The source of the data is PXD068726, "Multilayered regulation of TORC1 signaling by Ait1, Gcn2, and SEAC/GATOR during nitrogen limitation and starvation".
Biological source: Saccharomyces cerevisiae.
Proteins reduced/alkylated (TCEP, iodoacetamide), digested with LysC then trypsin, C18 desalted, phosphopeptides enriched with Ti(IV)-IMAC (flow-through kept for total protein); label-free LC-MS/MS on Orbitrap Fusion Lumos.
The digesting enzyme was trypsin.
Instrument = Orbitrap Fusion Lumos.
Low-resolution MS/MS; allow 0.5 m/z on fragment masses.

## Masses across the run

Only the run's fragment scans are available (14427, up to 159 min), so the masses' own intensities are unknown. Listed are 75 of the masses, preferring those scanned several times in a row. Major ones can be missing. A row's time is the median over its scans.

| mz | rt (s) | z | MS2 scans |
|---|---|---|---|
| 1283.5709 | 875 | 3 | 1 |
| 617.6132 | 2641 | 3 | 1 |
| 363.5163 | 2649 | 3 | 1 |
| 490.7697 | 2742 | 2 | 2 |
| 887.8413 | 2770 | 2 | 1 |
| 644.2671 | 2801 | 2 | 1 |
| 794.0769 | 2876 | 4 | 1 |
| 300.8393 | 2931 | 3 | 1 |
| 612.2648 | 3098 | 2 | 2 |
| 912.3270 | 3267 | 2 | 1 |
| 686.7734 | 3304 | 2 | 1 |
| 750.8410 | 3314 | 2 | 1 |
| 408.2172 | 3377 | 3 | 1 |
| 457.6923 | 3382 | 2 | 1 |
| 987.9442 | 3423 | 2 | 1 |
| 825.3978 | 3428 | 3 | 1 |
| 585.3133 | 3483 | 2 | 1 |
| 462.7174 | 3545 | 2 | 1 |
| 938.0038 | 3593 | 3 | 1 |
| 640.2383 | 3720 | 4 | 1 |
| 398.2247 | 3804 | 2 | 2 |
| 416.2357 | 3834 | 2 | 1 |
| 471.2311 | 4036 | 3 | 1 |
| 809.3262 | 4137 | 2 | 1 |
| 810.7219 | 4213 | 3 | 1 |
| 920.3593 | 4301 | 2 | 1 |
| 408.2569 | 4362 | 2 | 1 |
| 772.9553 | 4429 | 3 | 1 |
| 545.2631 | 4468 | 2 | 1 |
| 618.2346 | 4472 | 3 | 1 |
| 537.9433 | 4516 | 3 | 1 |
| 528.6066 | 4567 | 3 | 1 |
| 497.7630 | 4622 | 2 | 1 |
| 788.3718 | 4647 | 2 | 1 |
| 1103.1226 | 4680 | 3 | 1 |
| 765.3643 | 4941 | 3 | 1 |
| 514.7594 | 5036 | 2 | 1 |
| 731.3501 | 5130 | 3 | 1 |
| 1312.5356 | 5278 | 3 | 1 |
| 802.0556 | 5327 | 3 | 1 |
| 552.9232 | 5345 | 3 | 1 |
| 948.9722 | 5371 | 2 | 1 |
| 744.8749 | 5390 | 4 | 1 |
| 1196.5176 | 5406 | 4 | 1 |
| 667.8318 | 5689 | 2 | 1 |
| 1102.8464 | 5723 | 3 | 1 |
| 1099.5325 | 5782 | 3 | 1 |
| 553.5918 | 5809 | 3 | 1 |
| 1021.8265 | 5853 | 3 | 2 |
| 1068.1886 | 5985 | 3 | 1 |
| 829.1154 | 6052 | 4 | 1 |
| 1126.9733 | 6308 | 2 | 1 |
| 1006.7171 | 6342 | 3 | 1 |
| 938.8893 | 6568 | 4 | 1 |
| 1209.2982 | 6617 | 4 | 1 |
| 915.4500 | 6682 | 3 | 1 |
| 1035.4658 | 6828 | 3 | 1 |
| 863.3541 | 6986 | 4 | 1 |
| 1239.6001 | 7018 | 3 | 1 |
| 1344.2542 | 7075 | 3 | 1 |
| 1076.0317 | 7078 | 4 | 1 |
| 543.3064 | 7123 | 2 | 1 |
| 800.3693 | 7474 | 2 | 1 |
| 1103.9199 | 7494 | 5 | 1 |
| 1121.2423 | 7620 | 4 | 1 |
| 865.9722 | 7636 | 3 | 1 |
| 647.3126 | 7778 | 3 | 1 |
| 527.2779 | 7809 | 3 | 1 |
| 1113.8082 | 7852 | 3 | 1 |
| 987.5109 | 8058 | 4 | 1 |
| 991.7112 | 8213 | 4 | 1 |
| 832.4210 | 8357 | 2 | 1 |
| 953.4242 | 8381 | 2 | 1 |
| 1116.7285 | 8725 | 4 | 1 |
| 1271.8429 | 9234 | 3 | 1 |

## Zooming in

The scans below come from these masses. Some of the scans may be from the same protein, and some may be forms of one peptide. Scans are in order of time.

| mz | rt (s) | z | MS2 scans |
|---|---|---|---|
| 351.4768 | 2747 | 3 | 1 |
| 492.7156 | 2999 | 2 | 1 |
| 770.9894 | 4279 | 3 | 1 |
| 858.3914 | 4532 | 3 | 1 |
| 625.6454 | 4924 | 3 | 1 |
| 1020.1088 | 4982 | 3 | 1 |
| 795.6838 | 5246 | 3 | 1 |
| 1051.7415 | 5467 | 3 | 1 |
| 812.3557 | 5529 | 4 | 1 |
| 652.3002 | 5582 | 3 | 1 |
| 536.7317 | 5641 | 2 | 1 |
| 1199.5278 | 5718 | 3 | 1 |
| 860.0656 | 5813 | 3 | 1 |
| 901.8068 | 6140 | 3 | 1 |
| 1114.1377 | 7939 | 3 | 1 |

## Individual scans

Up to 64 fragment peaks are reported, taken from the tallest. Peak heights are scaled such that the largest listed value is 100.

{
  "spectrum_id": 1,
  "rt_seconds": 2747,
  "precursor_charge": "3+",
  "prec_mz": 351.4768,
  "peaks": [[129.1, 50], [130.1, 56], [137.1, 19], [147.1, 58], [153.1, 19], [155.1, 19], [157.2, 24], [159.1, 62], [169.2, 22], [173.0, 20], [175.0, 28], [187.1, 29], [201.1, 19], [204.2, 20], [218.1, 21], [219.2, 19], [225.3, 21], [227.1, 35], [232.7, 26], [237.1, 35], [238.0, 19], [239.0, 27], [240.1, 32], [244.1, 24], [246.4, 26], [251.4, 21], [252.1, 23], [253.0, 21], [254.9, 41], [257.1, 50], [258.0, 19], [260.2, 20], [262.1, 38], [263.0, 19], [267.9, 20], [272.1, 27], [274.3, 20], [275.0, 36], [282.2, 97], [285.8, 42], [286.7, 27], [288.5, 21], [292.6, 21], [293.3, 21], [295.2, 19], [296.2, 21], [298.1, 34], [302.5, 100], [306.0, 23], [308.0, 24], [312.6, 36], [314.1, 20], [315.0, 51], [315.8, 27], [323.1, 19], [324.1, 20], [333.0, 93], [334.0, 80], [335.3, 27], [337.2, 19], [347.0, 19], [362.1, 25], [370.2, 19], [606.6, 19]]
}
Proposed peptide: KKDAS[Phospho]ES[Phospho]K 0.25
Protein: Pheromone-regulated membrane protein 3 (PRM3, Q08931), if the peptide is right
Peak annotations: y1 at 147.1; b2 at 257.1; y1-H2O or b2^2 at 129.1; y2 at 314.1; b6^2 at 370.2

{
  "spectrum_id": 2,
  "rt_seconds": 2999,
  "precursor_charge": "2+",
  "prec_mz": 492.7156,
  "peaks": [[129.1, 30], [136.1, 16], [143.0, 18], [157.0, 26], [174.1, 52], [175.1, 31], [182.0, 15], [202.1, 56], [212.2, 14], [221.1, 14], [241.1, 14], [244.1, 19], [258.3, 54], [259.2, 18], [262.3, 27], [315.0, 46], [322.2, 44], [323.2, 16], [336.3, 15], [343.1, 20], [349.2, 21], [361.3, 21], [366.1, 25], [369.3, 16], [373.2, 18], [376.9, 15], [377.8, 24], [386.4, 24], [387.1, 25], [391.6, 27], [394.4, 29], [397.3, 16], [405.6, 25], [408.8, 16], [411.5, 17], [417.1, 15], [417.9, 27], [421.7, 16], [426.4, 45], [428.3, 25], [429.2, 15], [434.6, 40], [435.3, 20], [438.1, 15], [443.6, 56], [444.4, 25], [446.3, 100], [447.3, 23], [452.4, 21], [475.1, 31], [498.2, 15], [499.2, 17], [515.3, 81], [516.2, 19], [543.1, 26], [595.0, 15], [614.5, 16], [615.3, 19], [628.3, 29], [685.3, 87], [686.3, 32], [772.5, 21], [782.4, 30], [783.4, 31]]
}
Proposed peptide: NSGIS[Phospho]PSSR 0.99
Protein: AP-1 (YAP3, A6ZSP3)
Peak annotations: y4 at 446.3; y7-H3PO4 at 685.3; y5-H3PO4 at 515.3; b2 at 202.1; p-H3PO4^2 at 443.6; y5-H3PO4^2 at 258.3; a2 at 174.1; y7-H3PO4 iso1 at 686.3; y7 at 783.4; y6-H3PO4 at 628.3; y4 iso1 at 447.3; y3 at 349.2; y8-H3PO4 at 772.5; y5-H3PO4 iso1 at 516.2; b3-H2O at 241.1

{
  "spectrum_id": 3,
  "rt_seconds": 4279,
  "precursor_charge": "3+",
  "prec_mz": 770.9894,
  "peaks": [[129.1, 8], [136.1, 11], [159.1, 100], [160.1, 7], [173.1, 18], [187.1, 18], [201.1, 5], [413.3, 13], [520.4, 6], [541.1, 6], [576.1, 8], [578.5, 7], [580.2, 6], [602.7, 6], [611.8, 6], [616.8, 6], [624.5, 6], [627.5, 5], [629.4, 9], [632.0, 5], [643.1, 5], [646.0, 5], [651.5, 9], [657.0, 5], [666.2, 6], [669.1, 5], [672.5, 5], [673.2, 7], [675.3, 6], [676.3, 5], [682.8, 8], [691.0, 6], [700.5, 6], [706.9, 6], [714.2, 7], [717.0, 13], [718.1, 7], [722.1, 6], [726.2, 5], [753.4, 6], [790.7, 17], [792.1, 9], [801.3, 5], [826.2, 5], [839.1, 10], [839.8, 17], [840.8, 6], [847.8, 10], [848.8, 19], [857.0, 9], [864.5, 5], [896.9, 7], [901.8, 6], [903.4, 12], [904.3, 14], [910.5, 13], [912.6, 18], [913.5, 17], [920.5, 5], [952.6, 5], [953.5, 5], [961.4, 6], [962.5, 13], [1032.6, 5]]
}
Proposed peptide: unknown

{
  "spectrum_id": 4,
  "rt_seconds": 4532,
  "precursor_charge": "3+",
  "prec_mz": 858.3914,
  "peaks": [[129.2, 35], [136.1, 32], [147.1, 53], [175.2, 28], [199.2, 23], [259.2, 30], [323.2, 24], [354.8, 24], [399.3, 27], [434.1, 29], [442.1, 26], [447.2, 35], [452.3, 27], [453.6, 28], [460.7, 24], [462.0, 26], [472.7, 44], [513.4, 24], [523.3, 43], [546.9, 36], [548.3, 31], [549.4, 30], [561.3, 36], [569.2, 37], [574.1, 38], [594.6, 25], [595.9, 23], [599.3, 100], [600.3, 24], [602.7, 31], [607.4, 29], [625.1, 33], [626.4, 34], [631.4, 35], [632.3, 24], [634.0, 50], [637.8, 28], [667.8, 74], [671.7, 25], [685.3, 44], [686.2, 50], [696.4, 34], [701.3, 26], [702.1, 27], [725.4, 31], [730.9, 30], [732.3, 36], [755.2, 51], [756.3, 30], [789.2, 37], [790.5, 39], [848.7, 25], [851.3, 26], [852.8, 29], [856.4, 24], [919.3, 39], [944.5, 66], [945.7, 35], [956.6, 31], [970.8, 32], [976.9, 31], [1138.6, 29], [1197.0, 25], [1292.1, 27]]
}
Proposed peptide: RNQSLSSPS[Phospho]ESSSSNPTDFSHIK with an M+1 precursor 0.20; alternatively RNQSLSSPSES[Phospho]SSSNPTDFSHIK with an M+1 precursor 0.15; alternatively RNQSLSSPSESSSS[Phospho]NPTDFSHIK with an M+1 precursor 0.15; alternatively RNQSLSS[Phospho]PSESSSSNPTDFSHIK with an M+1 precursor 0.15
Protein: Cytokinesis protein 2 (HOF1, Q05080), if the peptide is right
Peak annotations (top candidate): b5 at 599.3; y8 at 944.5; y1 at 147.1; y8^2 at 472.7; y5 at 631.4; y19^3 at 696.4; b2^2 at 136.1; y20^3 at 725.4; b3 at 399.3; b5 iso1 at 600.3; y3^2 at 199.2

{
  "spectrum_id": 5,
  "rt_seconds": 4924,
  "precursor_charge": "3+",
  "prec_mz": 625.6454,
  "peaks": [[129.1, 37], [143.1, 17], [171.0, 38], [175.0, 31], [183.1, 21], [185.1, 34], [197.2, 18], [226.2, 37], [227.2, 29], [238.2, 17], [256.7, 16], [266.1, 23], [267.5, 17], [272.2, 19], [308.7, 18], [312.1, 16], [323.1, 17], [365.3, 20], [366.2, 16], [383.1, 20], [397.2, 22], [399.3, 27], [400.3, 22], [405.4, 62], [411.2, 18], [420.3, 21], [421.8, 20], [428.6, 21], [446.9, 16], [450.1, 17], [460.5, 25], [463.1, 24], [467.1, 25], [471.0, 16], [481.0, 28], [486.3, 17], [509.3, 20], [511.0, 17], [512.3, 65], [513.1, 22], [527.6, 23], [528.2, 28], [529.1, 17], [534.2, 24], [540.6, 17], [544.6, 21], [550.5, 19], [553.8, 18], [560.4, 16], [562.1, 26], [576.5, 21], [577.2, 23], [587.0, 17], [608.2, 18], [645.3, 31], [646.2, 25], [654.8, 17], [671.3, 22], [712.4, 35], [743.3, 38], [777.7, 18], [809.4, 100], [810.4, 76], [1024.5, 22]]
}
Proposed peptide: STTPTS[Phospho]PVSQPSIISHR 0.60; alternatively ST[Phospho]TPTSPVSQPSIISHR 0.15; alternatively STT[Phospho]PTSPVSQPSIISHR 0.15; alternatively S[Phospho]TTPTSPVSQPSIISHR 0.10
Protein: Membrane-anchored lipid-binding protein LAM5 (LAM5, P43560)
Peak annotations (top candidate): y7 at 809.4; y4 at 512.3; y7^2 at 405.4; b2-H2O at 171.0; y6 at 712.4; y1 at 175.0; y12-H3PO4^2 at 645.3; y3 at 399.3; b10^2 at 534.2; y9 at 1024.5; y2 at 312.1; y4^2 at 256.7

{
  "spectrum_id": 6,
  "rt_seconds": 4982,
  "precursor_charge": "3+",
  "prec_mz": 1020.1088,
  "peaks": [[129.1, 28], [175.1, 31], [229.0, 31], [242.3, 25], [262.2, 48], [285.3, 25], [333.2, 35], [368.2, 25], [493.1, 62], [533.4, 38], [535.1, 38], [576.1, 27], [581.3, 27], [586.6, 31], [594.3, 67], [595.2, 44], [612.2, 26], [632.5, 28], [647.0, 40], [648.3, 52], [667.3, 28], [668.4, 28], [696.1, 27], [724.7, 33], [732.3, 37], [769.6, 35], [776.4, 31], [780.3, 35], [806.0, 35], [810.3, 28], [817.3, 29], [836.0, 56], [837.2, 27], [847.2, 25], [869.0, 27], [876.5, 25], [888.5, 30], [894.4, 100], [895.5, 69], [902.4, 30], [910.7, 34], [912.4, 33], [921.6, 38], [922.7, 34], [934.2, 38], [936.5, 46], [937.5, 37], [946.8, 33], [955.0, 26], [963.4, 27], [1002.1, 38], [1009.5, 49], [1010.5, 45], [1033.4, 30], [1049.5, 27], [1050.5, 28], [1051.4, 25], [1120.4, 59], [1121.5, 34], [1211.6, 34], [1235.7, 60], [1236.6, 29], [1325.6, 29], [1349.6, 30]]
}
Proposed peptide: IFRDDEC[Carbamidomethyl]LADNNNGVDSNN[Deamidated]GGSVTC[Carbamidomethyl]ADK 0.90
Protein: Inositol hexakisphosphate kinase 1 (KCS1, Q12494)
Peak annotations: y9 at 894.4; y9 iso1 at 895.5; y5 at 594.3; y4 at 493.1; b10 at 1235.7; b9 at 1120.4; y10 at 1009.5; y2 at 262.2; b7 at 936.5; y7 at 780.3; y3 at 333.2; b9 iso1 at 1121.5; y18^2 at 912.4; b6 at 776.4; b11 at 1349.6; y13 at 1325.6; b10 iso1 at 1236.6; y1-H2O at 129.1; b8 at 1049.5

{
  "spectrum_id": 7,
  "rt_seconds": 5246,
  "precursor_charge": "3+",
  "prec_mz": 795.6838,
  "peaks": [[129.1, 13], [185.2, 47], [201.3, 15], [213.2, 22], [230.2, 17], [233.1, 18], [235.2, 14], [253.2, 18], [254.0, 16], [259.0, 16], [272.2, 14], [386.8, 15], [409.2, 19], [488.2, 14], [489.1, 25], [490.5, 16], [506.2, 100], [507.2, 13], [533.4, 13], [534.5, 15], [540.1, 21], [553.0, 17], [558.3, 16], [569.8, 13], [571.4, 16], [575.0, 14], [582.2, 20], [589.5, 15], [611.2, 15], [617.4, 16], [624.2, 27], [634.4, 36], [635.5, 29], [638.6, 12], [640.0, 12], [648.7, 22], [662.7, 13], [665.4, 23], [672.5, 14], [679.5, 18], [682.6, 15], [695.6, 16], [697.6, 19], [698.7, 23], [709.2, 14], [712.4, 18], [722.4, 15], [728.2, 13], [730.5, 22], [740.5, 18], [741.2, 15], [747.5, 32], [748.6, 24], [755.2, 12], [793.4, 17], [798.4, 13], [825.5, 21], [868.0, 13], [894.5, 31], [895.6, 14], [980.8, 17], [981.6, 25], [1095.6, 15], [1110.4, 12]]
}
Proposed peptide: NNS[Phospho]RAVS[Phospho]TANDNSFLQPPHR 0.65; alternatively NNS[Phospho]RAVST[Phospho]ANDNSFLQPPHR 0.25
Protein: Beta-glucan synthesis-associated protein KRE6 (KRE6, P32486)
Peak annotations (top candidate): y4 at 506.2; y5 at 634.4; y6 at 747.5; y7 at 894.5; y8 at 981.6; y12^2 at 698.7; y3 at 409.2; y9 at 1095.6; b6 at 722.4; y7 iso1 at 895.6; y4 iso1 at 507.2

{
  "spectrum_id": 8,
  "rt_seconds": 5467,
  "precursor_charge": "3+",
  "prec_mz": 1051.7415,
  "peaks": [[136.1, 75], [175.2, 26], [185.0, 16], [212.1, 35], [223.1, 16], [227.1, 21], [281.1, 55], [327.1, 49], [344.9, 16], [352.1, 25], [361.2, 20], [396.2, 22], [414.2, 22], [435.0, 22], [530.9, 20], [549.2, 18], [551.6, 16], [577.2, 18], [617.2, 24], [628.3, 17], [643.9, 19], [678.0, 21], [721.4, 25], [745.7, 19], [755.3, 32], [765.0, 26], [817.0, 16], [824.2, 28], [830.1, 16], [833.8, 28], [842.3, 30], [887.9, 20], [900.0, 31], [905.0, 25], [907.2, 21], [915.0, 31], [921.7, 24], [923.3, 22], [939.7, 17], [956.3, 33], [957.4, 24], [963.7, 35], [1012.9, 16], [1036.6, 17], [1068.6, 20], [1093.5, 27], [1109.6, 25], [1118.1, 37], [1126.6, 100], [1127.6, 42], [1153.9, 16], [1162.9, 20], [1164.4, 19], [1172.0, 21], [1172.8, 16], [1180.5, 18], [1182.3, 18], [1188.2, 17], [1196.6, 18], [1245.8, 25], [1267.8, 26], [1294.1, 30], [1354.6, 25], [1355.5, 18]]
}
Proposed peptide: YSDS[Phospho]PNSAPNDSYFSSSSSHNSC[Carbamidomethyl]SFGER 0.65; alternatively YS[Phospho]DSPNSAPNDSYFSSSSSHNSC[Carbamidomethyl]SFGER 0.15; alternatively YSDSPNS[Phospho]APNDSYFSSSSSHNSC[Carbamidomethyl]SFGER 0.15
Protein: Inositol hexakisphosphate kinase 1 (KCS1, Q12494)
Peak annotations (top candidate): y20^2 at 1126.6; imm(Y) at 136.1; y17^2 at 963.7; y8 at 956.3; y6 at 755.3; b16^2 at 900.0; y7 at 842.3; y9 at 1093.5; y1 at 175.2; y14^2 at 765.0; y13^2 at 721.4; y12 at 1354.6; y8 iso1 at 957.4; y12^2 at 678.0; y3 at 361.2; y5-H2O at 577.2; y10 at 1180.5; y12 iso1 at 1355.5; y22-H2O^2 at 1196.6; a2 at 223.1

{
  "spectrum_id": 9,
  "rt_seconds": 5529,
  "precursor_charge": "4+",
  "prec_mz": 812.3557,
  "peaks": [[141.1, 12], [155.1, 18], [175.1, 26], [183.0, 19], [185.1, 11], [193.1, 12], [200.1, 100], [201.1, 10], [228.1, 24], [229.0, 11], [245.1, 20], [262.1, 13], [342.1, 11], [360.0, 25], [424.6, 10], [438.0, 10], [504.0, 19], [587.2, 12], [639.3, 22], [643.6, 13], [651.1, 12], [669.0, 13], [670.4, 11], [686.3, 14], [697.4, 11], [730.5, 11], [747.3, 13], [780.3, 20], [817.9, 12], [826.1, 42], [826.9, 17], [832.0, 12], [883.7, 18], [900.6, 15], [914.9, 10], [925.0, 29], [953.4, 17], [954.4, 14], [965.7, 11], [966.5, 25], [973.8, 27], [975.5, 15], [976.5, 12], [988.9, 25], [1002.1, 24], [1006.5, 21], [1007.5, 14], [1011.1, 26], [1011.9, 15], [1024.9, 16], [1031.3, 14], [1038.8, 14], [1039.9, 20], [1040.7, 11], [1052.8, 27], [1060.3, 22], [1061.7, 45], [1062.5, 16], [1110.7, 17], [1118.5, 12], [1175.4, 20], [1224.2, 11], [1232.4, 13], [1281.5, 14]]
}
Proposed peptide: NIDEDVNNLTATT[Phospho]DEEDRDPESQKFDR 0.85; alternatively NIDEDVNNLTAT[Phospho]TDEEDRDPESQKFDR 0.10
Protein: Oligopeptide transporter 1 (OPT1, P40897)
Peak annotations (top candidate): a2 at 200.1; y18-H3PO4^2 at 1061.7; y13^2 at 826.1; y15-H3PO4^2 at 925.0; y15^2 at 973.8; y17-H3PO4^2 at 1011.1; y1 at 175.1; b2 at 228.1; y17^2 at 1060.3; y10^2 at 639.3; y8 at 1006.5; y6 at 780.3; y8^2 at 504.0; y14^2 at 883.7; y18^2 at 1110.7; y16-H3PO4^2 at 975.5; b6 at 686.3; y8 iso1 at 1007.5; y21^2 or y22-H3PO4^2 at 1281.5; b5 at 587.2; y20^2 at 1224.2

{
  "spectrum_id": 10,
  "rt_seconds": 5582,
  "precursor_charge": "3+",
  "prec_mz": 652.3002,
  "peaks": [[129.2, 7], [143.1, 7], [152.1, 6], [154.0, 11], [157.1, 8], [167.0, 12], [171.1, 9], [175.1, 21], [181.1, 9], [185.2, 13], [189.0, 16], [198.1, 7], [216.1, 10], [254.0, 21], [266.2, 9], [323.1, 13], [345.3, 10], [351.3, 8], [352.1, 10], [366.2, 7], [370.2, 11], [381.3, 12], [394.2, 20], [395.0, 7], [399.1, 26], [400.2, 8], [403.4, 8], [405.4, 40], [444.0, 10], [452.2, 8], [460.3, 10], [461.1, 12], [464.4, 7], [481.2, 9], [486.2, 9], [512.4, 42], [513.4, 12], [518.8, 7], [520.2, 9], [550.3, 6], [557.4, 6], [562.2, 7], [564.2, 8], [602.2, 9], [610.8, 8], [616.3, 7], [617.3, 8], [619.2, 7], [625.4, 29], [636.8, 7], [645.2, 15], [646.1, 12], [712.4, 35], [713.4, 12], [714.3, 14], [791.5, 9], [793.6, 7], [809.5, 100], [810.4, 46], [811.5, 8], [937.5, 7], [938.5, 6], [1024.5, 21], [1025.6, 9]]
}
Proposed peptide: STT[Phospho]PTS[Phospho]PVSQPSIISHR 0.80; alternatively STTPT[Phospho]S[Phospho]PVSQPSIISHR 0.05
Protein: Membrane-anchored lipid-binding protein LAM5 (LAM5, P43560)
Peak annotations (top candidate): y7 at 809.5; y7 iso1 at 810.4; y4 at 512.4; y7^2 at 405.4; y6 at 712.4; y5 at 625.4; y3 at 399.1; y1 at 175.1; y9 at 1024.5; b2 at 189.0; y6 iso1 at 713.4; y4 iso1 at 513.4; b3 at 370.2; b3-H2O at 352.1; b2-H2O at 171.1; y9 iso1 at 1025.6; y7-H2O at 791.5; y3 iso1 at 400.2; y11^2 at 610.8; y8 at 937.5; y14^2 at 793.6; y10^2 at 562.2; b5-H2O at 550.3

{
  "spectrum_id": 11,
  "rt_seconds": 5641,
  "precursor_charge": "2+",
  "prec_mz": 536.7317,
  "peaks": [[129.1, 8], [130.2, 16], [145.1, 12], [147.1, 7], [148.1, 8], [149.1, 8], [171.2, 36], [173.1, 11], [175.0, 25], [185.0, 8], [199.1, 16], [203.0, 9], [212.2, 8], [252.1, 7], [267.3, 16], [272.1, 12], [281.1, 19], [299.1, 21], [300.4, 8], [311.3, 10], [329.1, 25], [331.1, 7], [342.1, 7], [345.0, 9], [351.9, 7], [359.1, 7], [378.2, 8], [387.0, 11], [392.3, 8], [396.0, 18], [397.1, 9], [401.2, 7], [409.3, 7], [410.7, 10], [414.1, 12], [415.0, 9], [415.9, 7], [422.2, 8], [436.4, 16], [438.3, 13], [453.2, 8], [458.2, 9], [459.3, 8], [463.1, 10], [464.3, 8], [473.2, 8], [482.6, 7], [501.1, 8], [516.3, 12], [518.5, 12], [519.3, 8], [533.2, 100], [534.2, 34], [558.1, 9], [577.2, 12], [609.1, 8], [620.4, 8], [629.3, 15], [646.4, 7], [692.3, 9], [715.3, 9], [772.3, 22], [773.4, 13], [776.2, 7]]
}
Proposed peptide: DSGS[Phospho]LPFNR 0.90; alternatively DS[Phospho]GSLPFNR 0.05
Protein: Vacuole morphology and inheritance protein 14 (VAC14, Q06708)
Peak annotations (top candidate): y4 at 533.2; y4 iso1 at 534.2; b4-H3PO4 at 329.1; y1 or a2 at 175.0; y7-H3PO4 at 772.3; y3 at 436.4; y4^2 at 267.3; y5-NH3 at 629.3; y7-H3PO4 iso1 at 773.4; y2-NH3 at 272.1; b2 at 203.0; y6-H3PO4 at 715.3; b2-H2O at 185.0; y5 at 646.4

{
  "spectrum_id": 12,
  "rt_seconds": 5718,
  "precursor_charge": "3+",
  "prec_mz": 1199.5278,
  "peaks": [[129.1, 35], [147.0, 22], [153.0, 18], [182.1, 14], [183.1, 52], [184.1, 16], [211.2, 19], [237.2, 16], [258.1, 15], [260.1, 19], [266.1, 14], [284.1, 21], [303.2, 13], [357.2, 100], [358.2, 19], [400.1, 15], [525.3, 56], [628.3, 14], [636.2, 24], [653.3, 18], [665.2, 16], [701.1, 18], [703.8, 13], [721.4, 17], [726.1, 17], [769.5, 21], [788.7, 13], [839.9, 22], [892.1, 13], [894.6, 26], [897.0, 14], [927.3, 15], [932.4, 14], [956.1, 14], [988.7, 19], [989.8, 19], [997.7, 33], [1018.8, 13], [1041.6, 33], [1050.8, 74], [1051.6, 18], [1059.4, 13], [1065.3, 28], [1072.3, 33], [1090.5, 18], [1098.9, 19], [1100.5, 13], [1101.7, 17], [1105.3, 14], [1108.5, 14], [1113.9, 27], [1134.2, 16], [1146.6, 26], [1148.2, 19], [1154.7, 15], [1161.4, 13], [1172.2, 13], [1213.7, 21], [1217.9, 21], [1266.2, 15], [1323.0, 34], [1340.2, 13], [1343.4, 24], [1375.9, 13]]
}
Proposed peptide: not identified

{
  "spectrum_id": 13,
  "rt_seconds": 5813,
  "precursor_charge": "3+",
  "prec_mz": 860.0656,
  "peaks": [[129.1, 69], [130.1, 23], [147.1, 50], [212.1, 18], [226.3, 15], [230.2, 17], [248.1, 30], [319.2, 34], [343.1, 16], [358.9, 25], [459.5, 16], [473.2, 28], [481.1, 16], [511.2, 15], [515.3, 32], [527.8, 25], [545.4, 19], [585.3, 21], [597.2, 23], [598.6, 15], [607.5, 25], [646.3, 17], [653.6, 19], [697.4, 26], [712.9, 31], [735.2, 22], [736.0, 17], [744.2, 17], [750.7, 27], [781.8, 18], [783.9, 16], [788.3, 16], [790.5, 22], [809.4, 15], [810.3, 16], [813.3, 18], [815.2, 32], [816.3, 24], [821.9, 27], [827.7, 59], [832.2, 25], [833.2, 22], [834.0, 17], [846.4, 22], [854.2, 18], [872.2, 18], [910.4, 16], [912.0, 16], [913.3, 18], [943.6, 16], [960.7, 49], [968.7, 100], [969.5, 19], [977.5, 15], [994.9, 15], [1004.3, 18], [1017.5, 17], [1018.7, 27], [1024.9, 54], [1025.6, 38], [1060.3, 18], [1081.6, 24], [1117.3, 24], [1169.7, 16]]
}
Proposed peptide: RADANS[Phospho]FAGPNLDDHQEDLLATK 0.99
Protein: Coatomer subunit gamma (SEC21, P32074)
Peak annotations: b18-H3PO4^2 at 968.7; a1 or y1-H2O at 129.1; p-H3PO4^3 at 827.7; b19-H3PO4^2 at 1024.9; y1 at 147.1; y3 at 319.2; b8-H3PO4 at 815.2; y2 at 248.1; y9^2 at 527.8; b21-H3PO4^2 at 1117.3; b20-H3PO4^2 at 1081.6; b6-H3PO4 or b16^3 at 597.2; b16-H3PO4^2 at 846.4; y10^2 at 585.3; y5 at 545.4; b10-H3PO4 at 969.5; b9-H3PO4 at 872.2; p-H2O^3 at 854.2; b8 at 913.3; y2-H2O at 230.2; b7-H3PO4 at 744.2; b3 at 343.1; y10 at 1169.7; y8^2 at 459.5; b5-NH3 at 511.2

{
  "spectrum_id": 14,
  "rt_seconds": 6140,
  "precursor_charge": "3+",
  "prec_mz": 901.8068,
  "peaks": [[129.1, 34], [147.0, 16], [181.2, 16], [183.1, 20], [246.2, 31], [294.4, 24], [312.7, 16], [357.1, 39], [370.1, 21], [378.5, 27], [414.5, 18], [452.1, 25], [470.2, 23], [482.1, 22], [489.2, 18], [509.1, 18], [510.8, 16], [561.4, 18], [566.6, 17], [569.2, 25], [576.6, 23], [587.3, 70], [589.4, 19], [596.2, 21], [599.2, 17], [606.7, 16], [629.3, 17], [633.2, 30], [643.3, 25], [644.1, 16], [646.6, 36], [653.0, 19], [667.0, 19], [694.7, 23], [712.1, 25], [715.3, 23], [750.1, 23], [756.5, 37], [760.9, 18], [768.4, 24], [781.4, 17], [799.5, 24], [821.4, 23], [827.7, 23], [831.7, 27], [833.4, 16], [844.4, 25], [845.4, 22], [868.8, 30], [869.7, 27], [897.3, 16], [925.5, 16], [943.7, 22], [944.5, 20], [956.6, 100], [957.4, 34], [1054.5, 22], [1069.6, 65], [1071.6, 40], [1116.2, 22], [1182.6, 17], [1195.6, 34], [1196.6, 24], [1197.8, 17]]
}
Proposed peptide: RISNATIAEIGS[Phospho]PLQQVEKPDEVK with an M+1 precursor 0.99
Protein: Membrane-anchored lipid-binding protein LAM5 (LAM5, P43560)
Peak annotations: b9 at 956.6; y5 at 587.3; b10 at 1069.6; y9 at 1071.6; b3 at 357.1; b7 at 756.5; b12-H3PO4 at 1195.6; a1 or y1-H2O at 129.1; b9 iso1 at 957.4; y2 at 246.2; p-H3PO4^3 at 868.8; b16-H3PO4^2 at 831.7; y7 at 844.4; b6 at 643.3; a8 at 799.5; b12-H3PO4 iso1 at 1196.6; y5^2 at 294.4; y14-H3PO4^2 at 768.4; y6 or y19-H2O^3 at 715.3; y9-NH3 at 1054.5; b8^2 at 414.5; y10-NH3 at 1182.6; y8-H2O or y17-H3PO4^2 at 925.5

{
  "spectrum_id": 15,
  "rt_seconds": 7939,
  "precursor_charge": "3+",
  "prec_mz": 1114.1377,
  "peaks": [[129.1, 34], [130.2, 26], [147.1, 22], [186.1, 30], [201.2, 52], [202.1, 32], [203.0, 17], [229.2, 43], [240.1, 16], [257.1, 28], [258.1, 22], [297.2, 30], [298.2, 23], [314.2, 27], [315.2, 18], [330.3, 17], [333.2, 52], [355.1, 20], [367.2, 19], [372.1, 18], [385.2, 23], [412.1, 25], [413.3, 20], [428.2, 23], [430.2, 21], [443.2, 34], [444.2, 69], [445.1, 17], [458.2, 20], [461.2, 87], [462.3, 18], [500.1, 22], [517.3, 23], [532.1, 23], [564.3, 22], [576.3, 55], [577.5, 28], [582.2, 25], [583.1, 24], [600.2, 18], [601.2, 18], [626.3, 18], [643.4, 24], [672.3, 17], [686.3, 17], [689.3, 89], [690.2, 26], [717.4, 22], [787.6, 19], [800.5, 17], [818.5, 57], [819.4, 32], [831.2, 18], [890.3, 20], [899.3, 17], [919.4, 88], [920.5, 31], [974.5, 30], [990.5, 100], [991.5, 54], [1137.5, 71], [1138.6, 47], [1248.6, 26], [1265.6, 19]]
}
Proposed peptide: EVSNSTVDADN[Deamidated]GAS[Phospho]DFEAGQQFATELDQGEK 0.90
Protein: High-affinity methionine permease (MUP1, P50276)
Peak annotations: y9 at 990.5; y6 at 689.3; y8 at 919.4; y4 at 461.2; y10 at 1137.5; y4-NH3 at 444.2; y7 at 818.5; y5 at 576.3; y9 iso1 at 991.5; a2 at 201.2; y3 at 333.2; y10 iso1 at 1138.6; b2 at 229.2; y1-H2O at 129.1; y7 iso1 at 819.4; y8 iso1 at 920.5; b19^2 at 974.5; y5 iso1 at 577.5; y6 iso1 at 690.2; y11-NH3 at 1248.6; b4-H2O at 412.1; b5 at 517.3; y1 at 147.1; b7 at 717.4; b5-NH3 at 500.1; b4 at 430.2; y11 at 1265.6; y4 iso1 at 462.3; b6-H2O at 600.2; y4-NH3 iso1 at 445.1; y6-NH3 at 672.3

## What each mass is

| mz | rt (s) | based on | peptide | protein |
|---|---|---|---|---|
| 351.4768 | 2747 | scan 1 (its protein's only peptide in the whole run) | KKDAS[Phospho]ES[Phospho]K (only a guess) | PRM3, if the peptide is right (rests on one peptide) |
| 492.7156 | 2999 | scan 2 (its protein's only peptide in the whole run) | NSGIS[Phospho]PSSR | YAP3 (rests on one peptide) |
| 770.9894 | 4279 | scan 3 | no label | - |
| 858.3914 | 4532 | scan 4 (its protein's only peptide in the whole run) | RNQSLSSPS[Phospho]ESSSSNPTDFSHIK with an M+1 precursor (only a guess) | HOF1, if the peptide is right (rests on one peptide) |
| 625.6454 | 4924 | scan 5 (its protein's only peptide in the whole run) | STTPTS[Phospho]PVSQPSIISHR (site uncertain) | LAM5 (rests on one peptide) |
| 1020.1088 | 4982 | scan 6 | IFRDDEC[Carbamidomethyl]LADNNNGVDSNN[Deamidated]GGSVTC[Carbamidomethyl]ADK | KCS1 |
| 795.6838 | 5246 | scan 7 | NNS[Phospho]RAVS[Phospho]TANDNSFLQPPHR (site uncertain) | KRE6 |
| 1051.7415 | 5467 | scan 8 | YSDS[Phospho]PNSAPNDSYFSSSSSHNSC[Carbamidomethyl]SFGER (site uncertain) | KCS1 |
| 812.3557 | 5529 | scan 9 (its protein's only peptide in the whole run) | NIDEDVNNLTATT[Phospho]DEEDRDPESQKFDR (site uncertain) | OPT1 (rests on one peptide) |
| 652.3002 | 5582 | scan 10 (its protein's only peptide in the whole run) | STT[Phospho]PTS[Phospho]PVSQPSIISHR (site uncertain) | LAM5 (rests on one peptide) |
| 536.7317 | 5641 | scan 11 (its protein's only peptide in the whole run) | DSGS[Phospho]LPFNR (site uncertain) | VAC14 (rests on one peptide) |
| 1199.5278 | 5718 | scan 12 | no label | - |
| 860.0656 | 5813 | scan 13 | RADANS[Phospho]FAGPNLDDHQEDLLATK | SEC21 |
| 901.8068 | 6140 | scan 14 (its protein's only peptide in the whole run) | RISNATIAEIGS[Phospho]PLQQVEKPDEVK with an M+1 precursor | LAM5 (rests on one peptide) |
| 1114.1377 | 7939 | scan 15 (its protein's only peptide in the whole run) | EVSNSTVDADN[Deamidated]GAS[Phospho]DFEAGQQFATELDQGEK | MUP1 (rests on one peptide) |

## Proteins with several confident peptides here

- Scans 5, 10 and 14: 2 peptides of Membrane-anchored lipid-binding protein LAM5 (LAM5, P43560). These scans cover residues 108-124 and 138-161 of its 674 residues.
- Scans 6 and 8: 2 peptides of Inositol hexakisphosphate kinase 1 (KCS1, Q12494). These scans cover residues 60-87 and 499-526 of its 1050 residues.